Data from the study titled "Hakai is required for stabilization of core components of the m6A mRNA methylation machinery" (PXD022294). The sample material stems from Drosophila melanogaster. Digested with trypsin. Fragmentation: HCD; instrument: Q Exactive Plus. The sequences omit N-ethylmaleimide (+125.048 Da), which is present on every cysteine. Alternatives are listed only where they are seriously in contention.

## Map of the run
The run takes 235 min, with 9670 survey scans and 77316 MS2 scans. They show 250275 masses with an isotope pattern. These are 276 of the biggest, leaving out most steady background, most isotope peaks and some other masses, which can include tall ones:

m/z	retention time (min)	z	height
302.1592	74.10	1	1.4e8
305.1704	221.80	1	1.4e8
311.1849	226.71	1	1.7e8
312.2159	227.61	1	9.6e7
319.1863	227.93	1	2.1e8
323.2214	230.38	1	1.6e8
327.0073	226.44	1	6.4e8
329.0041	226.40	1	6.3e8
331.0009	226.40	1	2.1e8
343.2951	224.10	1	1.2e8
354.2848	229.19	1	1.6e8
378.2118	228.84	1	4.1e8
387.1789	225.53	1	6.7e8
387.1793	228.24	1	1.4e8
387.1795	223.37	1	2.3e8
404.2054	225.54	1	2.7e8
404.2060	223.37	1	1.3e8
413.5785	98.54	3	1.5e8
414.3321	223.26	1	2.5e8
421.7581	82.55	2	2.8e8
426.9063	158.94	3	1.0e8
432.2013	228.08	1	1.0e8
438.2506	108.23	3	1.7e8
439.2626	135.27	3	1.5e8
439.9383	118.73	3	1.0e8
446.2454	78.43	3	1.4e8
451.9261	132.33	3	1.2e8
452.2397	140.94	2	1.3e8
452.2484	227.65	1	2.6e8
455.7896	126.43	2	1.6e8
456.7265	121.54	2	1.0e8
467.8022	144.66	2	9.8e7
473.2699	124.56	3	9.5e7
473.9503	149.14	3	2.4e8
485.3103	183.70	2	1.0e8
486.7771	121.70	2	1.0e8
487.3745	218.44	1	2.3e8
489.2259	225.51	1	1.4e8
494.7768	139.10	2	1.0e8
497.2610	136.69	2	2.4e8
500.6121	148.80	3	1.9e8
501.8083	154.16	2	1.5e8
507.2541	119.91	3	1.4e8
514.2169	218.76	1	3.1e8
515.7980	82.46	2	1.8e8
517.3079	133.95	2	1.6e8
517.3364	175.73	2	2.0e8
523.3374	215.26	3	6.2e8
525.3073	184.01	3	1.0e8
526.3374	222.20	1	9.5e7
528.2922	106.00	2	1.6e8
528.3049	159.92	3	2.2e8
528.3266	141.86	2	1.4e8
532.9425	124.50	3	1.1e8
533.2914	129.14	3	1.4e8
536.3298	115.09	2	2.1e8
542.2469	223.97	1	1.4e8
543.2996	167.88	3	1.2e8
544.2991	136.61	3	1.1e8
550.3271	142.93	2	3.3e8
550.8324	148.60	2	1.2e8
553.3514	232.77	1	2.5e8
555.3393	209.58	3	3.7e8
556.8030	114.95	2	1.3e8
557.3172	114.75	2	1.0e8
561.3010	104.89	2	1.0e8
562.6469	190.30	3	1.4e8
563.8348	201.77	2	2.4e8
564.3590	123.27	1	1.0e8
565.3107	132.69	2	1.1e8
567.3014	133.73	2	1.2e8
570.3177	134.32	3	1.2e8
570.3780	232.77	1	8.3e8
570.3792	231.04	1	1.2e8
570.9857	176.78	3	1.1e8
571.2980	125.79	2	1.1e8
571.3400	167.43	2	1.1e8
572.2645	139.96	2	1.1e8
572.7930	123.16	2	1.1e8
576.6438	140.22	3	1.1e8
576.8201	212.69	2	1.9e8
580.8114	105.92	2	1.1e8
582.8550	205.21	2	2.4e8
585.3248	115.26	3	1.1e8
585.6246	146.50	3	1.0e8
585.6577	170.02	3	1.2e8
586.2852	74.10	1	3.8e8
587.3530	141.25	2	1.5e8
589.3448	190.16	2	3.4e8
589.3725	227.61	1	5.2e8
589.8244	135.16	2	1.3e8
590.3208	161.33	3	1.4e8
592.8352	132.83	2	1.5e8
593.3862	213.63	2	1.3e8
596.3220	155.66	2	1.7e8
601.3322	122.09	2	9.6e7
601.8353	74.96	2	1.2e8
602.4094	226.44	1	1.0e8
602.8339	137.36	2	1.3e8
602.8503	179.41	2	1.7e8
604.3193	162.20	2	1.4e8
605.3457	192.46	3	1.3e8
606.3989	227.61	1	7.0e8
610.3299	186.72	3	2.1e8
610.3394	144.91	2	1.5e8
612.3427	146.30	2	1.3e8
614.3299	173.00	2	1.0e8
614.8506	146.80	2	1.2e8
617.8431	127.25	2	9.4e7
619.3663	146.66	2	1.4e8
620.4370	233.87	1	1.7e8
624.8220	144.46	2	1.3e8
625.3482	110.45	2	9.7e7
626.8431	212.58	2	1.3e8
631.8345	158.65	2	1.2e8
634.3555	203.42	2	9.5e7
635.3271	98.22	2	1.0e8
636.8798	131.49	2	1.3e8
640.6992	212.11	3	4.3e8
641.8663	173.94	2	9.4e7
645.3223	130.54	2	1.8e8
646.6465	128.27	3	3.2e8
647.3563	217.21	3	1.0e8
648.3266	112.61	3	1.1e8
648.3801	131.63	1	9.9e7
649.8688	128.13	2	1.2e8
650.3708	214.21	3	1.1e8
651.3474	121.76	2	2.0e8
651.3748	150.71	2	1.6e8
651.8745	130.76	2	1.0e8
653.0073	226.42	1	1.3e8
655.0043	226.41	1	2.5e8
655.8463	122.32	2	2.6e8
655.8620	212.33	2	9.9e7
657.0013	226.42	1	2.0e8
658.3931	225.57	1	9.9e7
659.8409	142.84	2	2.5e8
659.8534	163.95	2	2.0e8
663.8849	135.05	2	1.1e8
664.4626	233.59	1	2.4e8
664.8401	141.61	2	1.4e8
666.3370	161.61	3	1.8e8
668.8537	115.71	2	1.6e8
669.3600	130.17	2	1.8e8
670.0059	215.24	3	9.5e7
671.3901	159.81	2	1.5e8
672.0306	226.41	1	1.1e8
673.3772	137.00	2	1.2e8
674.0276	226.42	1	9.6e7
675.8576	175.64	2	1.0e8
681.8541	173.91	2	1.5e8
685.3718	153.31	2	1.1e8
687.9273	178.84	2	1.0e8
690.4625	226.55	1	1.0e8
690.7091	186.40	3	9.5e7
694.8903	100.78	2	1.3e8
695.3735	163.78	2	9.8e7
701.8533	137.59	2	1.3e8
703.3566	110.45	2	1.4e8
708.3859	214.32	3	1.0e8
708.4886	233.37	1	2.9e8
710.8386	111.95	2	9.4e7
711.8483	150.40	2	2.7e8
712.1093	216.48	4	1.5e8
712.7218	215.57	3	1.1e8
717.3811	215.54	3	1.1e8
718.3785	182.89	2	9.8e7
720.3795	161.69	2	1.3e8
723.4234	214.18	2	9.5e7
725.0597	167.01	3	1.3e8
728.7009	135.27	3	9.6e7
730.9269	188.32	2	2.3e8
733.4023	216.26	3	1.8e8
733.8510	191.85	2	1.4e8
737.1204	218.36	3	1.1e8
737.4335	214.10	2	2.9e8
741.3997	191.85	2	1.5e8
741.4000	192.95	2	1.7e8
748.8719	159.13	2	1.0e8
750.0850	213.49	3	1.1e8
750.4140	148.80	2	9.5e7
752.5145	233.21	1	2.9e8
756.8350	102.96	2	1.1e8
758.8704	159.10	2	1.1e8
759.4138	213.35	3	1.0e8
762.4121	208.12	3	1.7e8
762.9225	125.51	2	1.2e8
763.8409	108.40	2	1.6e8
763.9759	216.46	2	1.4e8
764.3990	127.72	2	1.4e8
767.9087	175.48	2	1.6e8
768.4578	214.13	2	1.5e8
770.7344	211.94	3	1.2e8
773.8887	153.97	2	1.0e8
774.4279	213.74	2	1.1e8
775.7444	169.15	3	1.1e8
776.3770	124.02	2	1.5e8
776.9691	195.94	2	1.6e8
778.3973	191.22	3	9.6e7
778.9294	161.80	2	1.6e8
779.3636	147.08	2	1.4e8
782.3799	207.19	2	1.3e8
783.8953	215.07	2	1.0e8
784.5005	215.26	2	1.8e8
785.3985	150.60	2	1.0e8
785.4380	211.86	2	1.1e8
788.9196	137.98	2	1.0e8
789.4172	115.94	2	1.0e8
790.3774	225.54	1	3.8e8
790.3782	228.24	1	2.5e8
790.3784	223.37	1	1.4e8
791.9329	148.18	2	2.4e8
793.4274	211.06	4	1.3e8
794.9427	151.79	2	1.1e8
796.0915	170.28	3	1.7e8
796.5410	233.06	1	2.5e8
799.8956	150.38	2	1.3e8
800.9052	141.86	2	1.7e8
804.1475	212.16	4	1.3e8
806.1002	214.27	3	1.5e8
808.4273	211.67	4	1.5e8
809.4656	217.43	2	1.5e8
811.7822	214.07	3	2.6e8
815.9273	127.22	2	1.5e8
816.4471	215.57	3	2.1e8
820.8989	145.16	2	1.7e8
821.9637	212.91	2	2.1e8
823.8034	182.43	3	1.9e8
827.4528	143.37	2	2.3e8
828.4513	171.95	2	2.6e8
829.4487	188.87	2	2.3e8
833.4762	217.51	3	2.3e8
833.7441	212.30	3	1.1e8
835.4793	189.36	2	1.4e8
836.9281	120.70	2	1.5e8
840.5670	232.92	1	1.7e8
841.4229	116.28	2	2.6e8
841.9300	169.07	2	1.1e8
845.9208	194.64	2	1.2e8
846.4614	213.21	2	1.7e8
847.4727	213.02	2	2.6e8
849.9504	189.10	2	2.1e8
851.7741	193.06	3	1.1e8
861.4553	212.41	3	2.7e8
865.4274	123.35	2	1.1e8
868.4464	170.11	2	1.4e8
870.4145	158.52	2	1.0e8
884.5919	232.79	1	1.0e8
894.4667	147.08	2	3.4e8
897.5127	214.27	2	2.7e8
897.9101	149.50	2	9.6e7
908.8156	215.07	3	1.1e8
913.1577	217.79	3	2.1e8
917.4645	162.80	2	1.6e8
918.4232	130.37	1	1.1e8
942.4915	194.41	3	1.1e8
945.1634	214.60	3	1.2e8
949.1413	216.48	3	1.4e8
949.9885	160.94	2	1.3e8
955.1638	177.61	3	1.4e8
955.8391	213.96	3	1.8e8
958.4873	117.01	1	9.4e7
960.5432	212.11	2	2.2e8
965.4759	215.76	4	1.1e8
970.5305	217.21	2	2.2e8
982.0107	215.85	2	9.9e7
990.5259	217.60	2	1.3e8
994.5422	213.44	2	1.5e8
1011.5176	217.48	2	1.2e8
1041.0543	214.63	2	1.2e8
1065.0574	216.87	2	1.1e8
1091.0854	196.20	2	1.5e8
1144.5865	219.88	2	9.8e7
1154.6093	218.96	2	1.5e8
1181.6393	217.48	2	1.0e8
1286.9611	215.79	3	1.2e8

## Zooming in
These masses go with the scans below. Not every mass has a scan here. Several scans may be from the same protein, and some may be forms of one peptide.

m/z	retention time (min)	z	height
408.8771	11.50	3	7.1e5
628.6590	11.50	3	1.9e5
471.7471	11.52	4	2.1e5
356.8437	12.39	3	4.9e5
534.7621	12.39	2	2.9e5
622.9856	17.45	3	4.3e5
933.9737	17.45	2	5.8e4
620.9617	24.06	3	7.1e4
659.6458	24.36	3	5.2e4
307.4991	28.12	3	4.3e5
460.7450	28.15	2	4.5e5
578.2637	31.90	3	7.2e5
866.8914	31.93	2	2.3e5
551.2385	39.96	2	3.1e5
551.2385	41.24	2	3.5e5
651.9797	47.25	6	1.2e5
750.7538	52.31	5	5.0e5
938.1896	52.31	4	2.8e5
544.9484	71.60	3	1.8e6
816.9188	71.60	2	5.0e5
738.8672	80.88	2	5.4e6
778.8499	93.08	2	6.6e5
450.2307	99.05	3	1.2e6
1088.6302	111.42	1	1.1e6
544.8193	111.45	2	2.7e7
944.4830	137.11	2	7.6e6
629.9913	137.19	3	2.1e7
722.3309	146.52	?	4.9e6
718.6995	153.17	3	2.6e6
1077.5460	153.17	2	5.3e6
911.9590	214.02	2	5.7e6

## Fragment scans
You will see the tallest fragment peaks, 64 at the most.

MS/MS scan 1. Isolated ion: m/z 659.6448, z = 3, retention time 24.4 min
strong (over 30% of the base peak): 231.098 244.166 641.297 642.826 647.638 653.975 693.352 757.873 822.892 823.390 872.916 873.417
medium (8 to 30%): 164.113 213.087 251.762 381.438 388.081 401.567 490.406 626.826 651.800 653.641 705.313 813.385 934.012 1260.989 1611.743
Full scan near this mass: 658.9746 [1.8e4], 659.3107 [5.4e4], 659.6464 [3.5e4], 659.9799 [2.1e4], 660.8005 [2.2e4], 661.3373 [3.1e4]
Ranked matches:
1. ETTEETPEAEDKPEKGGK selected as M+2 | 60%
Explained peaks:
  642.826 y12++
  693.352 y13++
  757.873 y14++
  872.916 y16++
  231.098 b2
  813.385 y15-H2O++
  213.087 b2-H2O
  873.417 y16++ isotope

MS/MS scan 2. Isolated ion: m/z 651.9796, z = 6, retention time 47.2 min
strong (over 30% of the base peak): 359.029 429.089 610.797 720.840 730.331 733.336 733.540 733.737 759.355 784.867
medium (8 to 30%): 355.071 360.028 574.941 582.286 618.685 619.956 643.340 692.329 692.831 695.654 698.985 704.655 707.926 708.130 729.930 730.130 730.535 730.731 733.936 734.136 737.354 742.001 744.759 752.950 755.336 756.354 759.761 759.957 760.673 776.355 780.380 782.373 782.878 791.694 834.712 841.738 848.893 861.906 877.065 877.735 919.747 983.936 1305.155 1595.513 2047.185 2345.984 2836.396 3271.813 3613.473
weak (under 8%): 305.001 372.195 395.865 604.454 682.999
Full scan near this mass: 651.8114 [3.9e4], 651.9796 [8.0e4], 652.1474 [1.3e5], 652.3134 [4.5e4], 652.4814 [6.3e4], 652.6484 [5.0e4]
Ranked matches:
1. LLQQQHQQQQQQQHHQYQQGYGGYNQQQNRR selected as M+1 | 50%
Explained peaks:
  582.286 y9++
  610.797 y10++
  692.329 y11++
  720.840 y12++
  784.867 y13++
  848.893 y14++
  682.999 b16+++
  737.354 b17+++
  841.738 b20+++
  776.355 y13-NH3++
  692.831 y11++ isotope

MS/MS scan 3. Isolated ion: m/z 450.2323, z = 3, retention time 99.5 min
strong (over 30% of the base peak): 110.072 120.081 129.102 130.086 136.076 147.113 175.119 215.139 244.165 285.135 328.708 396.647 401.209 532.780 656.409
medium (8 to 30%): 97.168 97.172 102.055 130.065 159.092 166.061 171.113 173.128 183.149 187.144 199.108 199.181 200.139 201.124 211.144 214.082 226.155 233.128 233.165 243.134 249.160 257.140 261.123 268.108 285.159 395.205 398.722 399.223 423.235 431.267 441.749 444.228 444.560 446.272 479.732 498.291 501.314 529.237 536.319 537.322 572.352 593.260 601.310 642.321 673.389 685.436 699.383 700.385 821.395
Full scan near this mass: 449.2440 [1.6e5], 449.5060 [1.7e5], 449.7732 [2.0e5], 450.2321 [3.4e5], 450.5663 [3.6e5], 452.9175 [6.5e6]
Ranked matches:
1. FHTTRFEWPK | 60%
Explained peaks:
  147.113 y1
  244.165 y2
  532.780 y8++
  601.310 y9++
  401.209 y9+++
  285.135 b2
  129.102 y1-H2O
  130.086 y1-NH3
  226.155 y2-H2O
  257.140 a2
  444.228 p-H2O+++
  444.560 p-NH3+++
  102.055 immonium E
  110.072 immonium H
  120.081 immonium F
  159.092 immonium W

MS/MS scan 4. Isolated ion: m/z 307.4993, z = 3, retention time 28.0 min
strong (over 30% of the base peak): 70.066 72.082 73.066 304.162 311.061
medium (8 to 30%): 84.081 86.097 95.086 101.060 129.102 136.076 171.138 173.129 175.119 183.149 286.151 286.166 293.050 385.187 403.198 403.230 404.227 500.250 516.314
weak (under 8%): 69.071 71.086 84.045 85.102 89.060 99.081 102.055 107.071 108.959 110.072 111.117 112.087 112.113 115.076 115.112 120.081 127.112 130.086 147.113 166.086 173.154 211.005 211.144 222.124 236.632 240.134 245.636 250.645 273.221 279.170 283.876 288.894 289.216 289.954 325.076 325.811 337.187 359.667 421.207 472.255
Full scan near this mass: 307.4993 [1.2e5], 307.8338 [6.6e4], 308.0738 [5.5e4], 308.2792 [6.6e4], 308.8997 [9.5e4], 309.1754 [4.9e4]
Ranked matches:
1. EKYPVER | 90%
Explained peaks:
  175.119 y1
  304.162 y2
  403.230 y3
  250.645 y4++
  421.207 b3
  286.151 y2-H2O
  240.134 b2-H2O
  403.198 b3-H2O
  500.250 b4-H2O
  102.055 a1
  70.066 immonium P
  72.082 immonium V
  84.045 immonium E-H2O
  84.081 immonium K-NH3
  112.087 immonium R-NH3
  136.076 immonium Y

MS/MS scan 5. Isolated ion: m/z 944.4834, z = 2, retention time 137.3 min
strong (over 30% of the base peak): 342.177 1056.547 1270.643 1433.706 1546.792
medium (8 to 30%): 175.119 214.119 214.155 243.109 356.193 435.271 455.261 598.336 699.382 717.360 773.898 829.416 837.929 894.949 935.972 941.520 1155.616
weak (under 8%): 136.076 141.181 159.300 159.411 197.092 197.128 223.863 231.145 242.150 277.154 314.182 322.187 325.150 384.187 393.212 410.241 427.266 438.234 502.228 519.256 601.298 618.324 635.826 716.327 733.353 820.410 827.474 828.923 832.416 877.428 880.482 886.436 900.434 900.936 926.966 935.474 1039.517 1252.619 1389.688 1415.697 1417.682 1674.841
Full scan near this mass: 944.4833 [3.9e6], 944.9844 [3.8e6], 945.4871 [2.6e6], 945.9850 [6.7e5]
Ranked matches:
1. VNQIYDVDNKTYLFR | 99%
Explained peaks:
  175.119 y1
  322.187 y2
  435.271 y3
  598.336 y4
  699.382 y5
  827.474 y6
  941.520 y7
  1056.547 y8
  1155.616 y9
  1270.643 y10
  635.826 y10++
  1433.706 y11
  717.360 y11++
  1546.792 y12
  773.898 y12++
  1674.841 y13
  837.929 y13++
  894.949 y14++
  214.119 b2
  342.177 b3
  455.261 b4
  618.324 b5
  733.353 b6
  832.416 b7
  1039.517 y8-NH3
  1415.697 y11-H2O
  828.923 y13-H2O++
  829.416 y13-NH3++
  886.436 y14-NH3++
  197.092 b2-NH3
  325.150 b3-NH3
  438.234 b4-NH3
  601.298 b5-NH3
  716.327 b6-NH3
  314.182 a3
  427.266 a4
  935.474 p-H2O++
  935.972 p-NH3++
  214.155 internal QI-CO
  242.150 internal QI
  243.109 internal NQ
  277.154 internal IY
  356.193 internal NQI
  393.212 internal KTY
  519.256 internal NQIY
  136.076 immonium Y

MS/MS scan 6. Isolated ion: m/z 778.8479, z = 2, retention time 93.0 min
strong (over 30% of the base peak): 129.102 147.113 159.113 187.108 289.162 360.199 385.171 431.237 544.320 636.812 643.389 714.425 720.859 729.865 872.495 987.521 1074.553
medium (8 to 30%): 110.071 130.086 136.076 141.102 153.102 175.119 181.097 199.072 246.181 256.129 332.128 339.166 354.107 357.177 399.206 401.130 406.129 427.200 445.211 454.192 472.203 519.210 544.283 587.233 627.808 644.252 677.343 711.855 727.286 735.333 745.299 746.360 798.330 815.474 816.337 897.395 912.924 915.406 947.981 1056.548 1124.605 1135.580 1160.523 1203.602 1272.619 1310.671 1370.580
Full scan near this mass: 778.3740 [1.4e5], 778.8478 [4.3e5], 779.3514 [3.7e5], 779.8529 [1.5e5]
Ranked matches:
1. SVS(ph)ESDGTAVIAAGGR | 99%
Explained peaks:
  175.119 y1
  289.162 y3
  360.199 y4
  431.237 y5
  544.320 y6
  643.389 y7
  714.425 y8
  815.474 y9
  872.495 y10
  987.521 y11
  1074.553 y12
  1203.602 y13
  735.333 y15++
  187.108 b2
  354.107 b3
  1056.548 y12-H2O
  1272.619 y14-H3PO4
  636.812 y14-H3PO4++
  256.129 b3-H3PO4
  385.171 b4-H3PO4
  472.203 b5-H3PO4
  587.233 b6-H3PO4
  644.252 b7-H3PO4
  745.299 b8-H3PO4
  816.337 b9-H3PO4
  915.406 b10-H3PO4
  159.113 a2
  729.865 p-H3PO4++

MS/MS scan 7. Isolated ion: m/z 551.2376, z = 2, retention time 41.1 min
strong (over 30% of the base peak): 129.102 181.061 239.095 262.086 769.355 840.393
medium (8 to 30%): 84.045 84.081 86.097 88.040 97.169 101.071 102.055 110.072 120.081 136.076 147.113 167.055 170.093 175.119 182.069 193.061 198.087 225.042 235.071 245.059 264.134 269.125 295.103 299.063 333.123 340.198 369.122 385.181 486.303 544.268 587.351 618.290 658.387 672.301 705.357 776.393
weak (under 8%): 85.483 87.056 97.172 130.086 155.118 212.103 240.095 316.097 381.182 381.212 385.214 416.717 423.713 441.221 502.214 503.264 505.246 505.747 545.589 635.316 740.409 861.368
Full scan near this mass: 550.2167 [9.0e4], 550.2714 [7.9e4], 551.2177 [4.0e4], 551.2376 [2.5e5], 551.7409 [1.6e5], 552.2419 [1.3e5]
Ranked matches:
1. NM(ox)APSGFSM(ox)K | 99%
Explained peaks:
  147.113 y1
  381.182 y3
  672.301 y6
  769.355 y7
  385.181 y7++
  840.393 y8
  262.086 b2
  333.123 b3
  129.102 y1-H2O
  130.086 y1-NH3
  705.357 y7-CH4SO
  776.393 y8-CH4SO
  198.087 b2-CH4SO
  245.059 b2-NH3
  269.125 b3-CH4SO
  316.097 b3-NH3
  87.056 a1
  84.081 immonium K-NH3
  120.081 immonium F

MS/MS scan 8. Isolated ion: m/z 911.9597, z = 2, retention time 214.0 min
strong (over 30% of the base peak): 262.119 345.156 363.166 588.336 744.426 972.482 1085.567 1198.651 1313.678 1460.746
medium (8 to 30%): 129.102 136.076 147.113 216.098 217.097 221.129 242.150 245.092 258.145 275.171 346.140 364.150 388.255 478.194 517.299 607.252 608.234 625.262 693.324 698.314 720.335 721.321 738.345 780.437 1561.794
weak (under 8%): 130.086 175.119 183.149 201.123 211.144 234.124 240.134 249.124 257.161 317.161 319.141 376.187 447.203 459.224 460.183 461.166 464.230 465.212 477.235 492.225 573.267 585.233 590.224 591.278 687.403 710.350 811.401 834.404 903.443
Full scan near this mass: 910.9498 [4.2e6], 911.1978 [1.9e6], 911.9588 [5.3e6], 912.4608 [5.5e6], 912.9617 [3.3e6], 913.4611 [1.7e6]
Ranked matches:
1. FNTFDIICGVAELQK | 99%
Explained peaks:
  147.113 y1
  275.171 y2
  388.255 y3
  517.299 y4
  588.336 y5
  687.403 y6
  744.426 y7
  972.482 y8
  1085.567 y9
  1198.651 y10
  1313.678 y11
  1460.746 y12
  1561.794 y13
  262.119 b2
  363.166 b3
  625.262 b5
  738.345 b6
  129.102 y1-H2O
  130.086 y1-NH3
  257.161 y2-H2O
  258.145 y2-NH3
  245.092 b2-NH3
  345.156 b3-H2O
  346.140 b3-NH3
  492.225 b4-H2O
  607.252 b5-H2O
  608.234 b5-NH3
  720.335 b6-H2O
  721.321 b6-NH3
  834.404 b7-NH3
  234.124 a2
  710.350 a6
  903.443 p-NH3++
  216.098 internal NT
  221.129 internal TF-CO
  242.150 internal LQ
  249.124 internal TF
  364.150 internal TFD
  376.187 internal FDI
  477.235 internal TFDI
  478.194 internal NTFD

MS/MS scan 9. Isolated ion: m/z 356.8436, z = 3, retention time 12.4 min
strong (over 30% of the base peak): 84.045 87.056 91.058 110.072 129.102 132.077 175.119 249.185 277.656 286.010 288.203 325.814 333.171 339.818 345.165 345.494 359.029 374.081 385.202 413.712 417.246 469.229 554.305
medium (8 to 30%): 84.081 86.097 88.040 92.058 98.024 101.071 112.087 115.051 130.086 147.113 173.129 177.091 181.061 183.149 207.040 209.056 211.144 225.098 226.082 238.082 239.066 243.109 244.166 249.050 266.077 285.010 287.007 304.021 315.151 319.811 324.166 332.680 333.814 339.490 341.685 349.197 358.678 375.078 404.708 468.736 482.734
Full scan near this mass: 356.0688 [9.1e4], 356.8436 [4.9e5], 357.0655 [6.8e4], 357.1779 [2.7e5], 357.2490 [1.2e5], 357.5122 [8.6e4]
Ranked matches:
1. NQGSQHELR | 99%
Explained peaks:
  175.119 y1
  288.203 y2
  417.246 y3
  554.305 y4
  277.656 y4++
  341.685 y5++
  385.202 y6++
  413.712 y7++
  243.109 b2
  332.680 y5-H2O++
  333.171 y5-NH3++
  404.708 y7-H2O++
  468.736 y8-H2O++
  469.229 y8-NH3++
  225.098 b2-H2O
  226.082 b2-NH3
  87.056 a1
  84.045 immonium E-H2O
  86.097 immonium L/I
  101.071 immonium Q
  110.072 immonium H
  112.087 immonium R-NH3

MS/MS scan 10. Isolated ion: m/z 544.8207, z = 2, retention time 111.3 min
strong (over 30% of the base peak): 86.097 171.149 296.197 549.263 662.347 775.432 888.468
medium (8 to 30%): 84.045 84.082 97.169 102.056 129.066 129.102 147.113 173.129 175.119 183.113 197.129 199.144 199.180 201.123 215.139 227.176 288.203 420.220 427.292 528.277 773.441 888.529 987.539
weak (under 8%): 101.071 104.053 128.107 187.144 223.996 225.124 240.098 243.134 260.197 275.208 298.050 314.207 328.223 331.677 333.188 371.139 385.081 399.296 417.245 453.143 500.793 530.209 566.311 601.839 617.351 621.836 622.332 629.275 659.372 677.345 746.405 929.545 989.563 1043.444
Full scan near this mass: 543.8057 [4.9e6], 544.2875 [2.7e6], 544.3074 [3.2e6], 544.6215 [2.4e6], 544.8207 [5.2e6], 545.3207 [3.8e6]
Ranked matches:
1. VTLLIESGTR | 99%
Explained peaks:
  175.119 y1
  333.188 y3
  420.220 y4
  549.263 y5
  662.347 y6
  331.677 y6++
  775.432 y7
  989.563 y9
  201.123 b2
  314.207 b3
  427.292 b4
  183.113 b2-H2O
  296.197 b3-H2O
  173.129 a2
  399.296 a4
  187.144 internal TL-CO
  197.129 internal TL-H2O
  199.180 internal LL-CO
  215.139 internal TL
  225.124 internal IE-H2O
  227.176 internal LL
  243.134 internal IE
  328.223 internal TLL
  84.045 immonium E-H2O
  86.097 immonium L/I
  102.056 immonium E

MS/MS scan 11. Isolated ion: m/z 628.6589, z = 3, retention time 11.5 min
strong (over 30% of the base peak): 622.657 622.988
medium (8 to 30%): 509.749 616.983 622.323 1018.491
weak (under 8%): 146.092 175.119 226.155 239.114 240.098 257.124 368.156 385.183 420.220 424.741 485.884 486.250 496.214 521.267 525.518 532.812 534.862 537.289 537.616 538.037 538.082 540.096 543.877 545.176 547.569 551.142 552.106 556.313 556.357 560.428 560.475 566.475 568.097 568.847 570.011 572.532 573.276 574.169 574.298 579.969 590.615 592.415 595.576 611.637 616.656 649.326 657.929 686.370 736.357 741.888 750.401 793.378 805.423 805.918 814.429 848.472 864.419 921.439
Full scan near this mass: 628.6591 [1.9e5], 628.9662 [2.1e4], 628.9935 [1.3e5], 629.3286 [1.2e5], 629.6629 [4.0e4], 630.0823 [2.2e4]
Ranked matches:
1. QQQQKPKPGAGSQTGSTR | 99%
Explained peaks:
  175.119 y1
  420.220 y4
  521.267 y5
  649.326 y6
  736.357 y7
  793.378 y8
  864.419 y9
  921.439 y10
  1018.491 y11
  509.749 y11++
  622.323 y13++
  686.370 y14++
  750.401 y15++
  814.429 y16++
  257.124 b2
  385.183 b3
  741.888 y15-NH3++
  805.423 y16-H2O++
  805.918 y16-NH3++
  239.114 b2-H2O
  240.098 b2-NH3
  368.156 b3-NH3
  496.214 b4-NH3
  848.472 b7-H2O
  424.741 b7-H2O++
  622.657 p-H2O+++
  622.988 p-NH3+++
  226.155 internal KP

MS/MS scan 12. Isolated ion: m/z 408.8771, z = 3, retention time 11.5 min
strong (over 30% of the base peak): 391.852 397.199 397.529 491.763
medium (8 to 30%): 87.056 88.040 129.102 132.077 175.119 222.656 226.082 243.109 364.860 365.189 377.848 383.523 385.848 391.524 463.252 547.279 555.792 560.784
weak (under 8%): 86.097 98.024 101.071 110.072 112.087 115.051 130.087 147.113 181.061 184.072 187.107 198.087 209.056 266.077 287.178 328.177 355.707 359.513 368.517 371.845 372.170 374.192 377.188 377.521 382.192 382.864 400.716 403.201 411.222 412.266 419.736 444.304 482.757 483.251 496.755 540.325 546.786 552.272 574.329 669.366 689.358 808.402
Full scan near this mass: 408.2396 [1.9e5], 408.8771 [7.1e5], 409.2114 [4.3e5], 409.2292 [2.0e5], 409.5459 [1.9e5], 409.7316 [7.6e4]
Relative to scan 9, the neutral mass is about 156.10 Da heavier. Recurring here: scan 9's b2 and y1. Shifted by that mass, divided by the ion's charge: scan 9's y2 to 444.304 (y3 here), y4++ to 355.707 (y5++ here), y5++ to 419.736 (y6++ here), y6++ to 463.252 (y7++ here), y7++ to 491.763 (y8++ here).
Ranked matches:
1. NQGSQHELRR | 99%
Explained peaks:
  175.119 y1
  444.304 y3
  222.656 y3++
  287.178 y4++
  355.707 y5++
  419.736 y6++
  463.252 y7++
  491.763 y8++
  328.177 y8+++
  555.792 y9++
  243.109 b2
  411.222 y6-NH3++
  482.757 y8-H2O++
  483.251 y8-NH3++
  546.786 y9-H2O++
  547.279 y9-NH3++
  226.082 b2-NH3
  87.056 a1
  403.201 p-NH3+++
  86.097 immonium L/I
  101.071 immonium Q
  110.072 immonium H
  112.087 immonium R-NH3

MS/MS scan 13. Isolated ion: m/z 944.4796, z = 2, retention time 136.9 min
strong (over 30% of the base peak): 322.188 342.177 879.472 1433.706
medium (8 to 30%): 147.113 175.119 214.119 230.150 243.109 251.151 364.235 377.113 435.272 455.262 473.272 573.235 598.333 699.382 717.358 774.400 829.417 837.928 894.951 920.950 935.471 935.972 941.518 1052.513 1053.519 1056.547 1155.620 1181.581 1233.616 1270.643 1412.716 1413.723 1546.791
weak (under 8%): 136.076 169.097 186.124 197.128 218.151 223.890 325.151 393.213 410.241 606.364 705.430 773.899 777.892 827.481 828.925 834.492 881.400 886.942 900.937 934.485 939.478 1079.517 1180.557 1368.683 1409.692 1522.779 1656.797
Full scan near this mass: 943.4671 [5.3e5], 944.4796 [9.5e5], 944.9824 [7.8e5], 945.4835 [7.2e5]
The same precursor as scan 5 and at about the same time. Shared peaks include scan 5's y9, y10, y11, y11++, y12, y12++, y13++ and y14++.
Ranked matches:
1. VNQIYDVDNKTYLFR | 99%
Explained peaks:
  175.119 y1
  322.188 y2
  435.272 y3
  598.333 y4
  699.382 y5
  827.481 y6
  941.518 y7
  1056.547 y8
  1155.620 y9
  1270.643 y10
  1433.706 y11
  717.358 y11++
  1546.791 y12
  773.899 y12++
  837.928 y13++
  894.951 y14++
  214.119 b2
  342.177 b3
  455.262 b4
  828.925 y13-H2O++
  829.417 y13-NH3++
  325.151 b3-NH3
  186.124 a2
  935.471 p-H2O++
  935.972 p-NH3++
  230.150 internal KT
  243.109 internal NQ
  393.213 internal KTY
  136.076 immonium Y
  774.400 y12++ isotope

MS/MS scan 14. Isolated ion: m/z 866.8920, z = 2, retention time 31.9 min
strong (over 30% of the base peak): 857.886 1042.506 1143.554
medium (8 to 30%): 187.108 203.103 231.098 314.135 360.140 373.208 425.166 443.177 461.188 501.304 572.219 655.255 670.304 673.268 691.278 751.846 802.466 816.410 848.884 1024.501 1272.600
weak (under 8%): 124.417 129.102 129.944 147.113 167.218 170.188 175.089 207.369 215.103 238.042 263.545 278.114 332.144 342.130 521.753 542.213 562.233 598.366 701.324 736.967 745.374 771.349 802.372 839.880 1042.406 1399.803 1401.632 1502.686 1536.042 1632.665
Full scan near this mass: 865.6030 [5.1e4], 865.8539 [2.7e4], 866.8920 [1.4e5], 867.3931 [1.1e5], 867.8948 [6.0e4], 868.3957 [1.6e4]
Ranked matches:
1. ETTEETPEAEDKPEK | 99%
Explained peaks:
  147.113 y1
  373.208 y3
  501.304 y4
  745.374 y6
  816.410 y7
  1042.506 y9
  521.753 y9++
  1143.554 y10
  1272.600 y11
  1401.632 y12
  701.324 y12++
  1502.686 y13
  751.846 y13++
  802.372 y14++
  231.098 b2
  332.144 b3
  461.188 b4
  691.278 b6
  129.102 y1-H2O
  1024.501 y9-H2O
  314.135 b3-H2O
  443.177 b4-H2O
  572.219 b5-H2O
  673.268 b6-H2O
  203.103 a2
  857.886 p-H2O++
  342.130 internal TEE-H2O
  360.140 internal TEE
  542.213 internal PEAED
  670.304 internal PEAEDK

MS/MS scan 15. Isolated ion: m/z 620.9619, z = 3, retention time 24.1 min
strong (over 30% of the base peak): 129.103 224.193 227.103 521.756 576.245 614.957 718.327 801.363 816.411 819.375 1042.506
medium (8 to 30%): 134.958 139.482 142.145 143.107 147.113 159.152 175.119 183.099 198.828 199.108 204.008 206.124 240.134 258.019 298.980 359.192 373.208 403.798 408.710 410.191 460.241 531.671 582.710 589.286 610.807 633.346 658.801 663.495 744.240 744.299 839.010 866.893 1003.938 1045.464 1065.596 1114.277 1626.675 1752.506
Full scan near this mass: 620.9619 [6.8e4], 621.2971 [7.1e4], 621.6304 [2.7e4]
Compared with scan 14, the neutral mass is about 128.09 Da heavier. Recurring here: scan 14's y1, y3, y7, y9 and y9++. Shifted by that mass: that scan's b2 to 359.192 (b3 here), b3 to 460.241 (b4 here), b4 to 589.286 (b5 here), b6 to 819.375 (b7 here).
Ranked matches:
1. KETTEETPEAEDKPEK | 99%
Explained peaks:
  147.113 y1
  373.208 y3
  816.411 y7
  408.710 y7++
  1042.506 y9
  521.756 y9++
  866.893 y15++
  359.192 b3
  460.241 b4
  589.286 b5
  718.327 b6
  819.375 b7
  410.191 b7++
  1045.464 b9
  129.103 y1-H2O
  240.134 b2-H2O
  801.363 b7-H2O
  614.957 p-H2O+++
  199.108 internal TP
  227.103 internal PE

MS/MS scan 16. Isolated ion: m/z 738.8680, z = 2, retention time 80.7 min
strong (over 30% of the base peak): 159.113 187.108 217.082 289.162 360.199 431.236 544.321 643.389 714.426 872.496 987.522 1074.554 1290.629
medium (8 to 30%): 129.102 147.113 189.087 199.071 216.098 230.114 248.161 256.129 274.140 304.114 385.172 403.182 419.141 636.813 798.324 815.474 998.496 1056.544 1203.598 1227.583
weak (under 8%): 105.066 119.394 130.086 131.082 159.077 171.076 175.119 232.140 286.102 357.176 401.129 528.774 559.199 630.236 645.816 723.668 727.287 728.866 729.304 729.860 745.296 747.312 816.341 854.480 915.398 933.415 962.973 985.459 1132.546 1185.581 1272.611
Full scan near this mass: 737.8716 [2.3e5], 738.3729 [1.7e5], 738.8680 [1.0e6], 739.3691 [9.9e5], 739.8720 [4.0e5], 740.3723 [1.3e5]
Relative to scan 6, the neutral mass is about 79.96 Da lighter. Recurring here: scan 6's y6, y7, y8, y9, y10, y11, y12 and y13. Moved by the same mass: scan 6's b3 to 274.140.
Ranked matches:
1. SVSESDGTAVIAAGGR | 99%
Explained peaks:
  175.119 y1
  232.140 y2
  289.162 y3
  360.199 y4
  431.236 y5
  544.321 y6
  643.389 y7
  714.426 y8
  815.474 y9
  872.496 y10
  987.522 y11
  1074.554 y12
  1203.598 y13
  1290.629 y14
  645.816 y14++
  187.108 b2
  274.140 b3
  403.182 b4
  933.415 b10
  854.480 y10-H2O
  1056.544 y12-H2O
  528.774 y12-H2O++
  1185.581 y13-H2O
  1272.611 y14-H2O
  636.813 y14-H2O++
  256.129 b3-H2O
  385.172 b4-H2O
  745.296 b8-H2O
  816.341 b9-H2O
  915.398 b10-H2O
  1227.583 b14-H2O
  159.113 a2
  729.860 p-H2O++
  131.082 internal GT-CO
  159.077 internal GT
  189.087 internal SE-CO
  199.071 internal SE-H2O
  217.082 internal SE
  230.114 internal GTA
  286.102 internal SES-H2O
  304.114 internal SES
  419.141 internal SESD

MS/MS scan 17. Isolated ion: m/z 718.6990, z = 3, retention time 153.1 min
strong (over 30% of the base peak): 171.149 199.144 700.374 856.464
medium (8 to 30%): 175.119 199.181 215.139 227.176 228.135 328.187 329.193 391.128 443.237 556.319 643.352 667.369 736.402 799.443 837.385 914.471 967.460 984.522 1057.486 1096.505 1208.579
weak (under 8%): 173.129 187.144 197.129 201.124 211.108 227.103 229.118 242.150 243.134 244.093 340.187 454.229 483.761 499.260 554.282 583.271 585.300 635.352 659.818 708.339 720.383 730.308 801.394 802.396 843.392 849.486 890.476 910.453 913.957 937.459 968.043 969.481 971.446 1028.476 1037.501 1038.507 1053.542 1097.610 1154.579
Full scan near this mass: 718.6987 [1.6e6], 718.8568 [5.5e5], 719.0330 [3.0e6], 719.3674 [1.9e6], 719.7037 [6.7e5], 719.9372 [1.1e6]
Ranked matches:
1. VVEPEINEM(ox)LQGVGSLNPGR | 99%
Explained peaks:
  175.119 y1
  329.193 y3
  443.237 y4
  556.319 y5
  643.352 y6
  700.374 y7
  799.443 y8
  856.464 y9
  984.522 y10
  1097.610 y11
  913.957 y17++
  199.144 b2
  328.187 b3
  554.282 b5
  667.369 b6
  910.453 b8
  1057.486 b9
  483.761 y10-H2O++
  969.481 y18-H2O++
  171.149 a2
  173.129 internal SL-CO
  201.124 internal SL
  211.108 internal VE-H2O
  215.139 internal EI-CO
  227.103 internal EP
  228.135 internal IN
  229.118 internal VE
  242.150 internal LQ
  243.134 internal EI
  244.093 internal NE
  340.187 internal PEI
  391.128 internal NEM(ox)
  454.229 internal PEIN
  583.271 internal PEINE
  730.308 internal PEINEM(ox)

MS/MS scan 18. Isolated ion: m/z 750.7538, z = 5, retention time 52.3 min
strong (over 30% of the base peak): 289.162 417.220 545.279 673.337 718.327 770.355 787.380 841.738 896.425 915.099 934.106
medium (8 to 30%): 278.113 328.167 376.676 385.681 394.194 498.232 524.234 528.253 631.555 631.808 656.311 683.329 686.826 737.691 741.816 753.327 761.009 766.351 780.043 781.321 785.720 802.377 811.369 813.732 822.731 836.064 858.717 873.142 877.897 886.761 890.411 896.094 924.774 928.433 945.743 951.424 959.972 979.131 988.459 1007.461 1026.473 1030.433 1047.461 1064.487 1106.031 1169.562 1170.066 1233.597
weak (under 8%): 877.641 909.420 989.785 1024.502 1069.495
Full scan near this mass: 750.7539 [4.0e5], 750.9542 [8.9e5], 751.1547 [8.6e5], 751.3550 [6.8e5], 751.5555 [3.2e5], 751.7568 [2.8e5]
Ranked matches:
1. LLQQQHQQQQQQQHHQYQQGYGGYNQQQNR | 90%
Explained peaks:
  289.162 y2
  417.220 y3
  545.279 y4
  673.337 y5
  787.380 y6
  394.194 y6++
  1007.461 y8
  1064.487 y9
  959.972 b15++
  1169.562 b18++
  780.043 b18+++
  1233.597 b19++
  822.731 b19+++
  841.738 b20+++
  896.094 b21+++
  915.099 b22+++
  934.106 b23+++
  988.459 b24+++
  1026.473 b25+++
  528.253 y4-NH3
  656.311 y5-NH3
  770.355 y6-NH3
  385.681 y6-NH3++
  1047.461 y9-NH3
  524.234 y9-NH3++
  278.113 internal YN
  896.425 b21+++ isotope
  1170.066 b18++ isotope

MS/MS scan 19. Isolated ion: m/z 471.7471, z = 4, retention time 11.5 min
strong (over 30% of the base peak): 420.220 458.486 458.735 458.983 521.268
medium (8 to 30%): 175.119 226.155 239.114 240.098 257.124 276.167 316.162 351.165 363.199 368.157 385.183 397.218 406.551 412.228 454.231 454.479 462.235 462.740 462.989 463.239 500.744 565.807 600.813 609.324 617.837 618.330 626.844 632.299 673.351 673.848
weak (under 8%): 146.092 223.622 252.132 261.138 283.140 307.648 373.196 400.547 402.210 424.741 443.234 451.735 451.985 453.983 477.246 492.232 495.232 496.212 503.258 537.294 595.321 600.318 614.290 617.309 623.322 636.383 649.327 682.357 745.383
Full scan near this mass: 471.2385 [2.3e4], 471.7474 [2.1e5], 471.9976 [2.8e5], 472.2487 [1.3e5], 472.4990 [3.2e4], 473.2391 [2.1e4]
The same neutral mass as scan 11, at another charge and at about the same time. The peaks in common include that scan's b2, b3, y1, y4, y5 and y6.
Ranked matches:
1. QQQQKPKPGAGSQTGSTR | 90%
Explained peaks:
  175.119 y1
  276.167 y2
  363.199 y3
  420.220 y4
  521.268 y5
  261.138 y5++
  649.327 y6
  257.124 b2
  385.183 b3
  618.330 b12++
  682.357 b13++
  402.210 y4-H2O
  503.258 y5-H2O
  252.132 y5-H2O++
  632.299 y6-NH3
  316.162 y6-H2O++
  500.744 y11-H2O++
  239.114 b2-H2O
  240.098 b2-NH3
  368.157 b3-NH3
  495.232 b4-H2O
  496.212 b4-NH3
  623.322 b5-H2O
  424.741 b7-H2O++
  537.294 b10-H2O++
  565.807 b11-H2O++
  609.324 b12-H2O++
  673.351 b13-H2O++
  673.848 b13-NH3++
  226.155 internal KP
  283.140 internal PGAG

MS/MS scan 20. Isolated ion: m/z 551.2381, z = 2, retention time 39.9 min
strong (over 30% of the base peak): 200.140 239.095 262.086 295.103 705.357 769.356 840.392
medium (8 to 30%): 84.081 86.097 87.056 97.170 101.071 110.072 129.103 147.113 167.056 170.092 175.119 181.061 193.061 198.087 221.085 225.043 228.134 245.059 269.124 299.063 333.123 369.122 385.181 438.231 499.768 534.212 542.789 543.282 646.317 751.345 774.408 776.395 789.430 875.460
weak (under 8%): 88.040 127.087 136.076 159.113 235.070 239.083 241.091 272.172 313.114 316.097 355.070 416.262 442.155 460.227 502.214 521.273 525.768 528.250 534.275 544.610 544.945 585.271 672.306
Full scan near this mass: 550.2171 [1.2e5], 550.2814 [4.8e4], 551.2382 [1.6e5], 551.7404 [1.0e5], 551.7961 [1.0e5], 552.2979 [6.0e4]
The same precursor as scan 7. The peaks in common include scan 7's b2, b3, y1, y6, y7, y7++ and y8.
Ranked matches:
1. NM(ox)APSGFSM(ox)K | 99%
Explained peaks:
  147.113 y1
  528.250 y4
  585.271 y5
  672.306 y6
  769.356 y7
  385.181 y7++
  840.392 y8
  262.086 b2
  333.123 b3
  129.103 y1-H2O
  521.273 y5-CH4SO
  705.357 y7-CH4SO
  751.345 y7-H2O
  776.395 y8-CH4SO
  198.087 b2-CH4SO
  245.059 b2-NH3
  269.124 b3-CH4SO
  316.097 b3-NH3
  87.056 a1
  84.081 immonium K-NH3
Further peaks fit a co-eluting peptide: NLTKDDLQR/2 at m/z 551.80, with y1 175.119, b2 228.134, y3 416.262, y5 646.317, y6 774.408, y7 875.460

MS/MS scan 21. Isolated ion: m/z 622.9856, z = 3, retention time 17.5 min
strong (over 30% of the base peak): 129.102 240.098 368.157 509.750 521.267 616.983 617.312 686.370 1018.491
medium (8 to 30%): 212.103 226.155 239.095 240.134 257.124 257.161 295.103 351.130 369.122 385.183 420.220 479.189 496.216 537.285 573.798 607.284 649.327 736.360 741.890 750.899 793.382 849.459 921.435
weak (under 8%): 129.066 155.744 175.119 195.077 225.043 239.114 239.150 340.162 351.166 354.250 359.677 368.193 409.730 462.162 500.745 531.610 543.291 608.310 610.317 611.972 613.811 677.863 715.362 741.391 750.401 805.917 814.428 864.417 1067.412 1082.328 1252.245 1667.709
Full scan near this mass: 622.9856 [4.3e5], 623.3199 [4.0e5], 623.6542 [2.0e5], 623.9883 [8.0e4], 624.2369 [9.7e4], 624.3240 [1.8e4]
Relative to scan 11, the neutral mass is about 17.02 Da lighter. The peaks in common include scan 11's y8, y9, y10, y11, y11++, y14++, y15++ and y16++. Shifted by that mass: scan 11's b2 to 240.098, b3 to 368.157.
Ranked matches:
1. (pyro)-QQQQKPKPGAGSQTGSTR | 99%
Explained peaks:
  175.119 y1
  420.220 y4
  521.267 y5
  649.327 y6
  736.360 y7
  793.382 y8
  864.417 y9
  921.435 y10
  1018.491 y11
  509.750 y11++
  573.798 y12++
  686.370 y14++
  750.401 y15++
  814.428 y16++
  543.291 y16+++
  240.098 b2
  368.157 b3
  496.216 b4
  849.459 b7
  359.677 y7-H2O++
  500.745 y11-H2O++
  613.811 y13-NH3++
  677.863 y14-NH3++
  741.391 y15-H2O++
  741.890 y15-NH3++
  805.917 y16-NH3++
  351.130 b3-NH3
  479.189 b4-NH3
  607.284 b5-NH3
  715.362 b14-H2O++
  212.103 a2
  340.162 a3
  616.983 p-H2O+++
  617.312 p-NH3+++
  129.066 internal GA
  226.155 internal KP
  257.124 internal QQ
  257.161 internal QK
  354.250 internal KPK
  385.183 internal QQQ
  750.899 y15++ isotope

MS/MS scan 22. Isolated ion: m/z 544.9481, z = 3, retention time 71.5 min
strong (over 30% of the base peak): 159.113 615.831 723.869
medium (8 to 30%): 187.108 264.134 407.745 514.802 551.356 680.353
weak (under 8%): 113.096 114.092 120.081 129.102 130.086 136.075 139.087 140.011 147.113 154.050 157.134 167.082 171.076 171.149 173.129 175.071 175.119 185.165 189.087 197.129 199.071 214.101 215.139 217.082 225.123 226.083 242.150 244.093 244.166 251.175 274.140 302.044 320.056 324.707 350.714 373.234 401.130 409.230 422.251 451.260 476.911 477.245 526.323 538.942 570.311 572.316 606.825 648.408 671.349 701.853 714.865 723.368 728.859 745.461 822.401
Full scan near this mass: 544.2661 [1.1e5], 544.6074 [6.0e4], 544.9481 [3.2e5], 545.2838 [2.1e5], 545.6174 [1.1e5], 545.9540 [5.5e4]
Relative to scan 16, the neutral mass is about 156.10 Da heavier. Recurring here: that scan's b2, b3 and y1. Moved by the same mass, divided by the ion's charge: scan 16's y14++ to 723.869 (y15++ here).
Ranked matches:
1. SVSESDGTAVIAAGGRR | 90%
Explained peaks:
  175.119 y1
  350.714 y7++
  514.802 y11++
  572.316 y12++
  615.831 y13++
  680.353 y14++
  723.869 y15++
  187.108 b2
  274.140 b3
  570.311 y6-NH3
  606.825 y13-H2O++
  671.349 y14-H2O++
  714.865 y15-H2O++
  159.113 a2
  538.942 p-H2O+++
  189.087 internal SE-CO
  199.071 internal SE-H2O
  217.082 internal SE

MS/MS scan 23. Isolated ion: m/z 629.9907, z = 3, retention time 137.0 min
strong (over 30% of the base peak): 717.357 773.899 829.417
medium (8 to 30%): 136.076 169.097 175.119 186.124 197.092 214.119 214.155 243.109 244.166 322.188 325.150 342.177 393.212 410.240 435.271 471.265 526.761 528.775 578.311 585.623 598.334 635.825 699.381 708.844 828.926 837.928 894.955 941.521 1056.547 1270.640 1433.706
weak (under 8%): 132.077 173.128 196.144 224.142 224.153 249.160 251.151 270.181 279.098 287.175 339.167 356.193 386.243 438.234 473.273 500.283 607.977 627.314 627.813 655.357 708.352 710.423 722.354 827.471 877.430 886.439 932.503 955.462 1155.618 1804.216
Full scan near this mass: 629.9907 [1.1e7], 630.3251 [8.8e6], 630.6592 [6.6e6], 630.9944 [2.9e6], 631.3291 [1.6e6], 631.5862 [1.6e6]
The same neutral mass as scan 5, at another charge and at about the same time. Shared peaks include that scan's y9, y10, y10++, y11, y11++, y12++, y13++ and y14++.
Ranked matches:
1. VNQIYDVDNKTYLFR | 99%
Explained peaks:
  175.119 y1
  322.188 y2
  435.271 y3
  598.334 y4
  699.381 y5
  827.471 y6
  941.521 y7
  471.265 y7++
  1056.547 y8
  528.775 y8++
  1155.618 y9
  578.311 y9++
  1270.640 y10
  635.825 y10++
  1433.706 y11
  717.357 y11++
  773.899 y12++
  837.928 y13++
  894.955 y14++
  214.119 b2
  342.177 b3
  627.314 y10-NH3++
  708.352 y11-H2O++
  708.844 y11-NH3++
  828.926 y13-H2O++
  829.417 y13-NH3++
  886.439 y14-NH3++
  197.092 b2-NH3
  325.150 b3-NH3
  438.234 b4-NH3
  186.124 a2
  243.109 internal NQ
  279.098 internal YD
  356.193 internal NQI
  393.212 internal KTY
  136.076 immonium Y
  627.813 y10-NH3++ isotope

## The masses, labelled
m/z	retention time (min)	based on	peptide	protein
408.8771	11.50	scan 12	NQGSQHELRR	larp
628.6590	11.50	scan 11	QQQQKPKPGAGSQTGSTR	larp
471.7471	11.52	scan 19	QQQQKPKPGAGSQTGSTR	larp
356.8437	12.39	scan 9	NQGSQHELR	larp
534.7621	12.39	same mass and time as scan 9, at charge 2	NQGSQHELR	larp
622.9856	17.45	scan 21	(pyro)-QQQQKPKPGAGSQTGSTR	larp
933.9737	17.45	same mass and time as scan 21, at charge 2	(pyro)-QQQQKPKPGAGSQTGSTR	larp
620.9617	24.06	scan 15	KETTEETPEAEDKPEK	Clbn
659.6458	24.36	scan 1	ETTEETPEAEDKPEKGGK selected as M+2 (uncertain)	Clbn, if the peptide is right
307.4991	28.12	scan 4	EKYPVER	Clbn
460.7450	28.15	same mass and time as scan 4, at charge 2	EKYPVER	Clbn
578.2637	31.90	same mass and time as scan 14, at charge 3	ETTEETPEAEDKPEK	Clbn
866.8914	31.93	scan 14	ETTEETPEAEDKPEK	Clbn
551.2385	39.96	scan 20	NM(ox)APSGFSM(ox)K	Clbn
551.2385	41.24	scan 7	NM(ox)APSGFSM(ox)K	Clbn
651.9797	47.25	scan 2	LLQQQHQQQQQQQHHQYQQGYGGYNQQQNRR selected as M+1 (uncertain)	larp, if the peptide is right
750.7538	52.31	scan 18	LLQQQHQQQQQQQHHQYQQGYGGYNQQQNR	larp
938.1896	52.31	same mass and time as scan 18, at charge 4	LLQQQHQQQQQQQHHQYQQGYGGYNQQQNR	larp
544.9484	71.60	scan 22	SVSESDGTAVIAAGGRR	larp
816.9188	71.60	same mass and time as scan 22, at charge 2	SVSESDGTAVIAAGGRR	larp
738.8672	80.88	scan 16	SVSESDGTAVIAAGGR	larp
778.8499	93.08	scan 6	SVS(ph)ESDGTAVIAAGGR	larp
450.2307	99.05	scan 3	FHTTRFEWPK (uncertain)	Clbn, if the peptide is right
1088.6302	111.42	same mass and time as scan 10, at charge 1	VTLLIESGTR	Clbn
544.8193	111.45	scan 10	VTLLIESGTR	Clbn
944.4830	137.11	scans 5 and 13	VNQIYDVDNKTYLFR	Clbn
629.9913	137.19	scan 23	VNQIYDVDNKTYLFR	Clbn
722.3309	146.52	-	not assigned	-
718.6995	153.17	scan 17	VVEPEINEM(ox)LQGVGSLNPGR	larp
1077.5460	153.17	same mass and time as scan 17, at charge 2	VVEPEINEM(ox)LQGVGSLNPGR	larp
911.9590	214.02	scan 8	FNTFDIICGVAELQK	Clbn

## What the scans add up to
- Scans 4, 5, 7, 8, 10, 13, 14, 15, 20 and 23: 7 peptides of Ribosome quality control complex subunit NEMF homolog (Clbn, Q9VBX1). These scans cover residues 5-19, 25-39, 49-58, 69-78, 151-157 and 214-229 of its 992 residues. Scans 1 and 3 may belong here too.
- Scans 6, 9, 11, 12, 16, 17, 18, 19, 21 and 22: 7 peptides of La-related protein 1 (larp, Q9VAW5). These scans cover residues 1484-1503, 1510-1526, 1541-1570, 1598-1607 and 1620-1637 of its 1673 residues. Scan 2 may belong here too.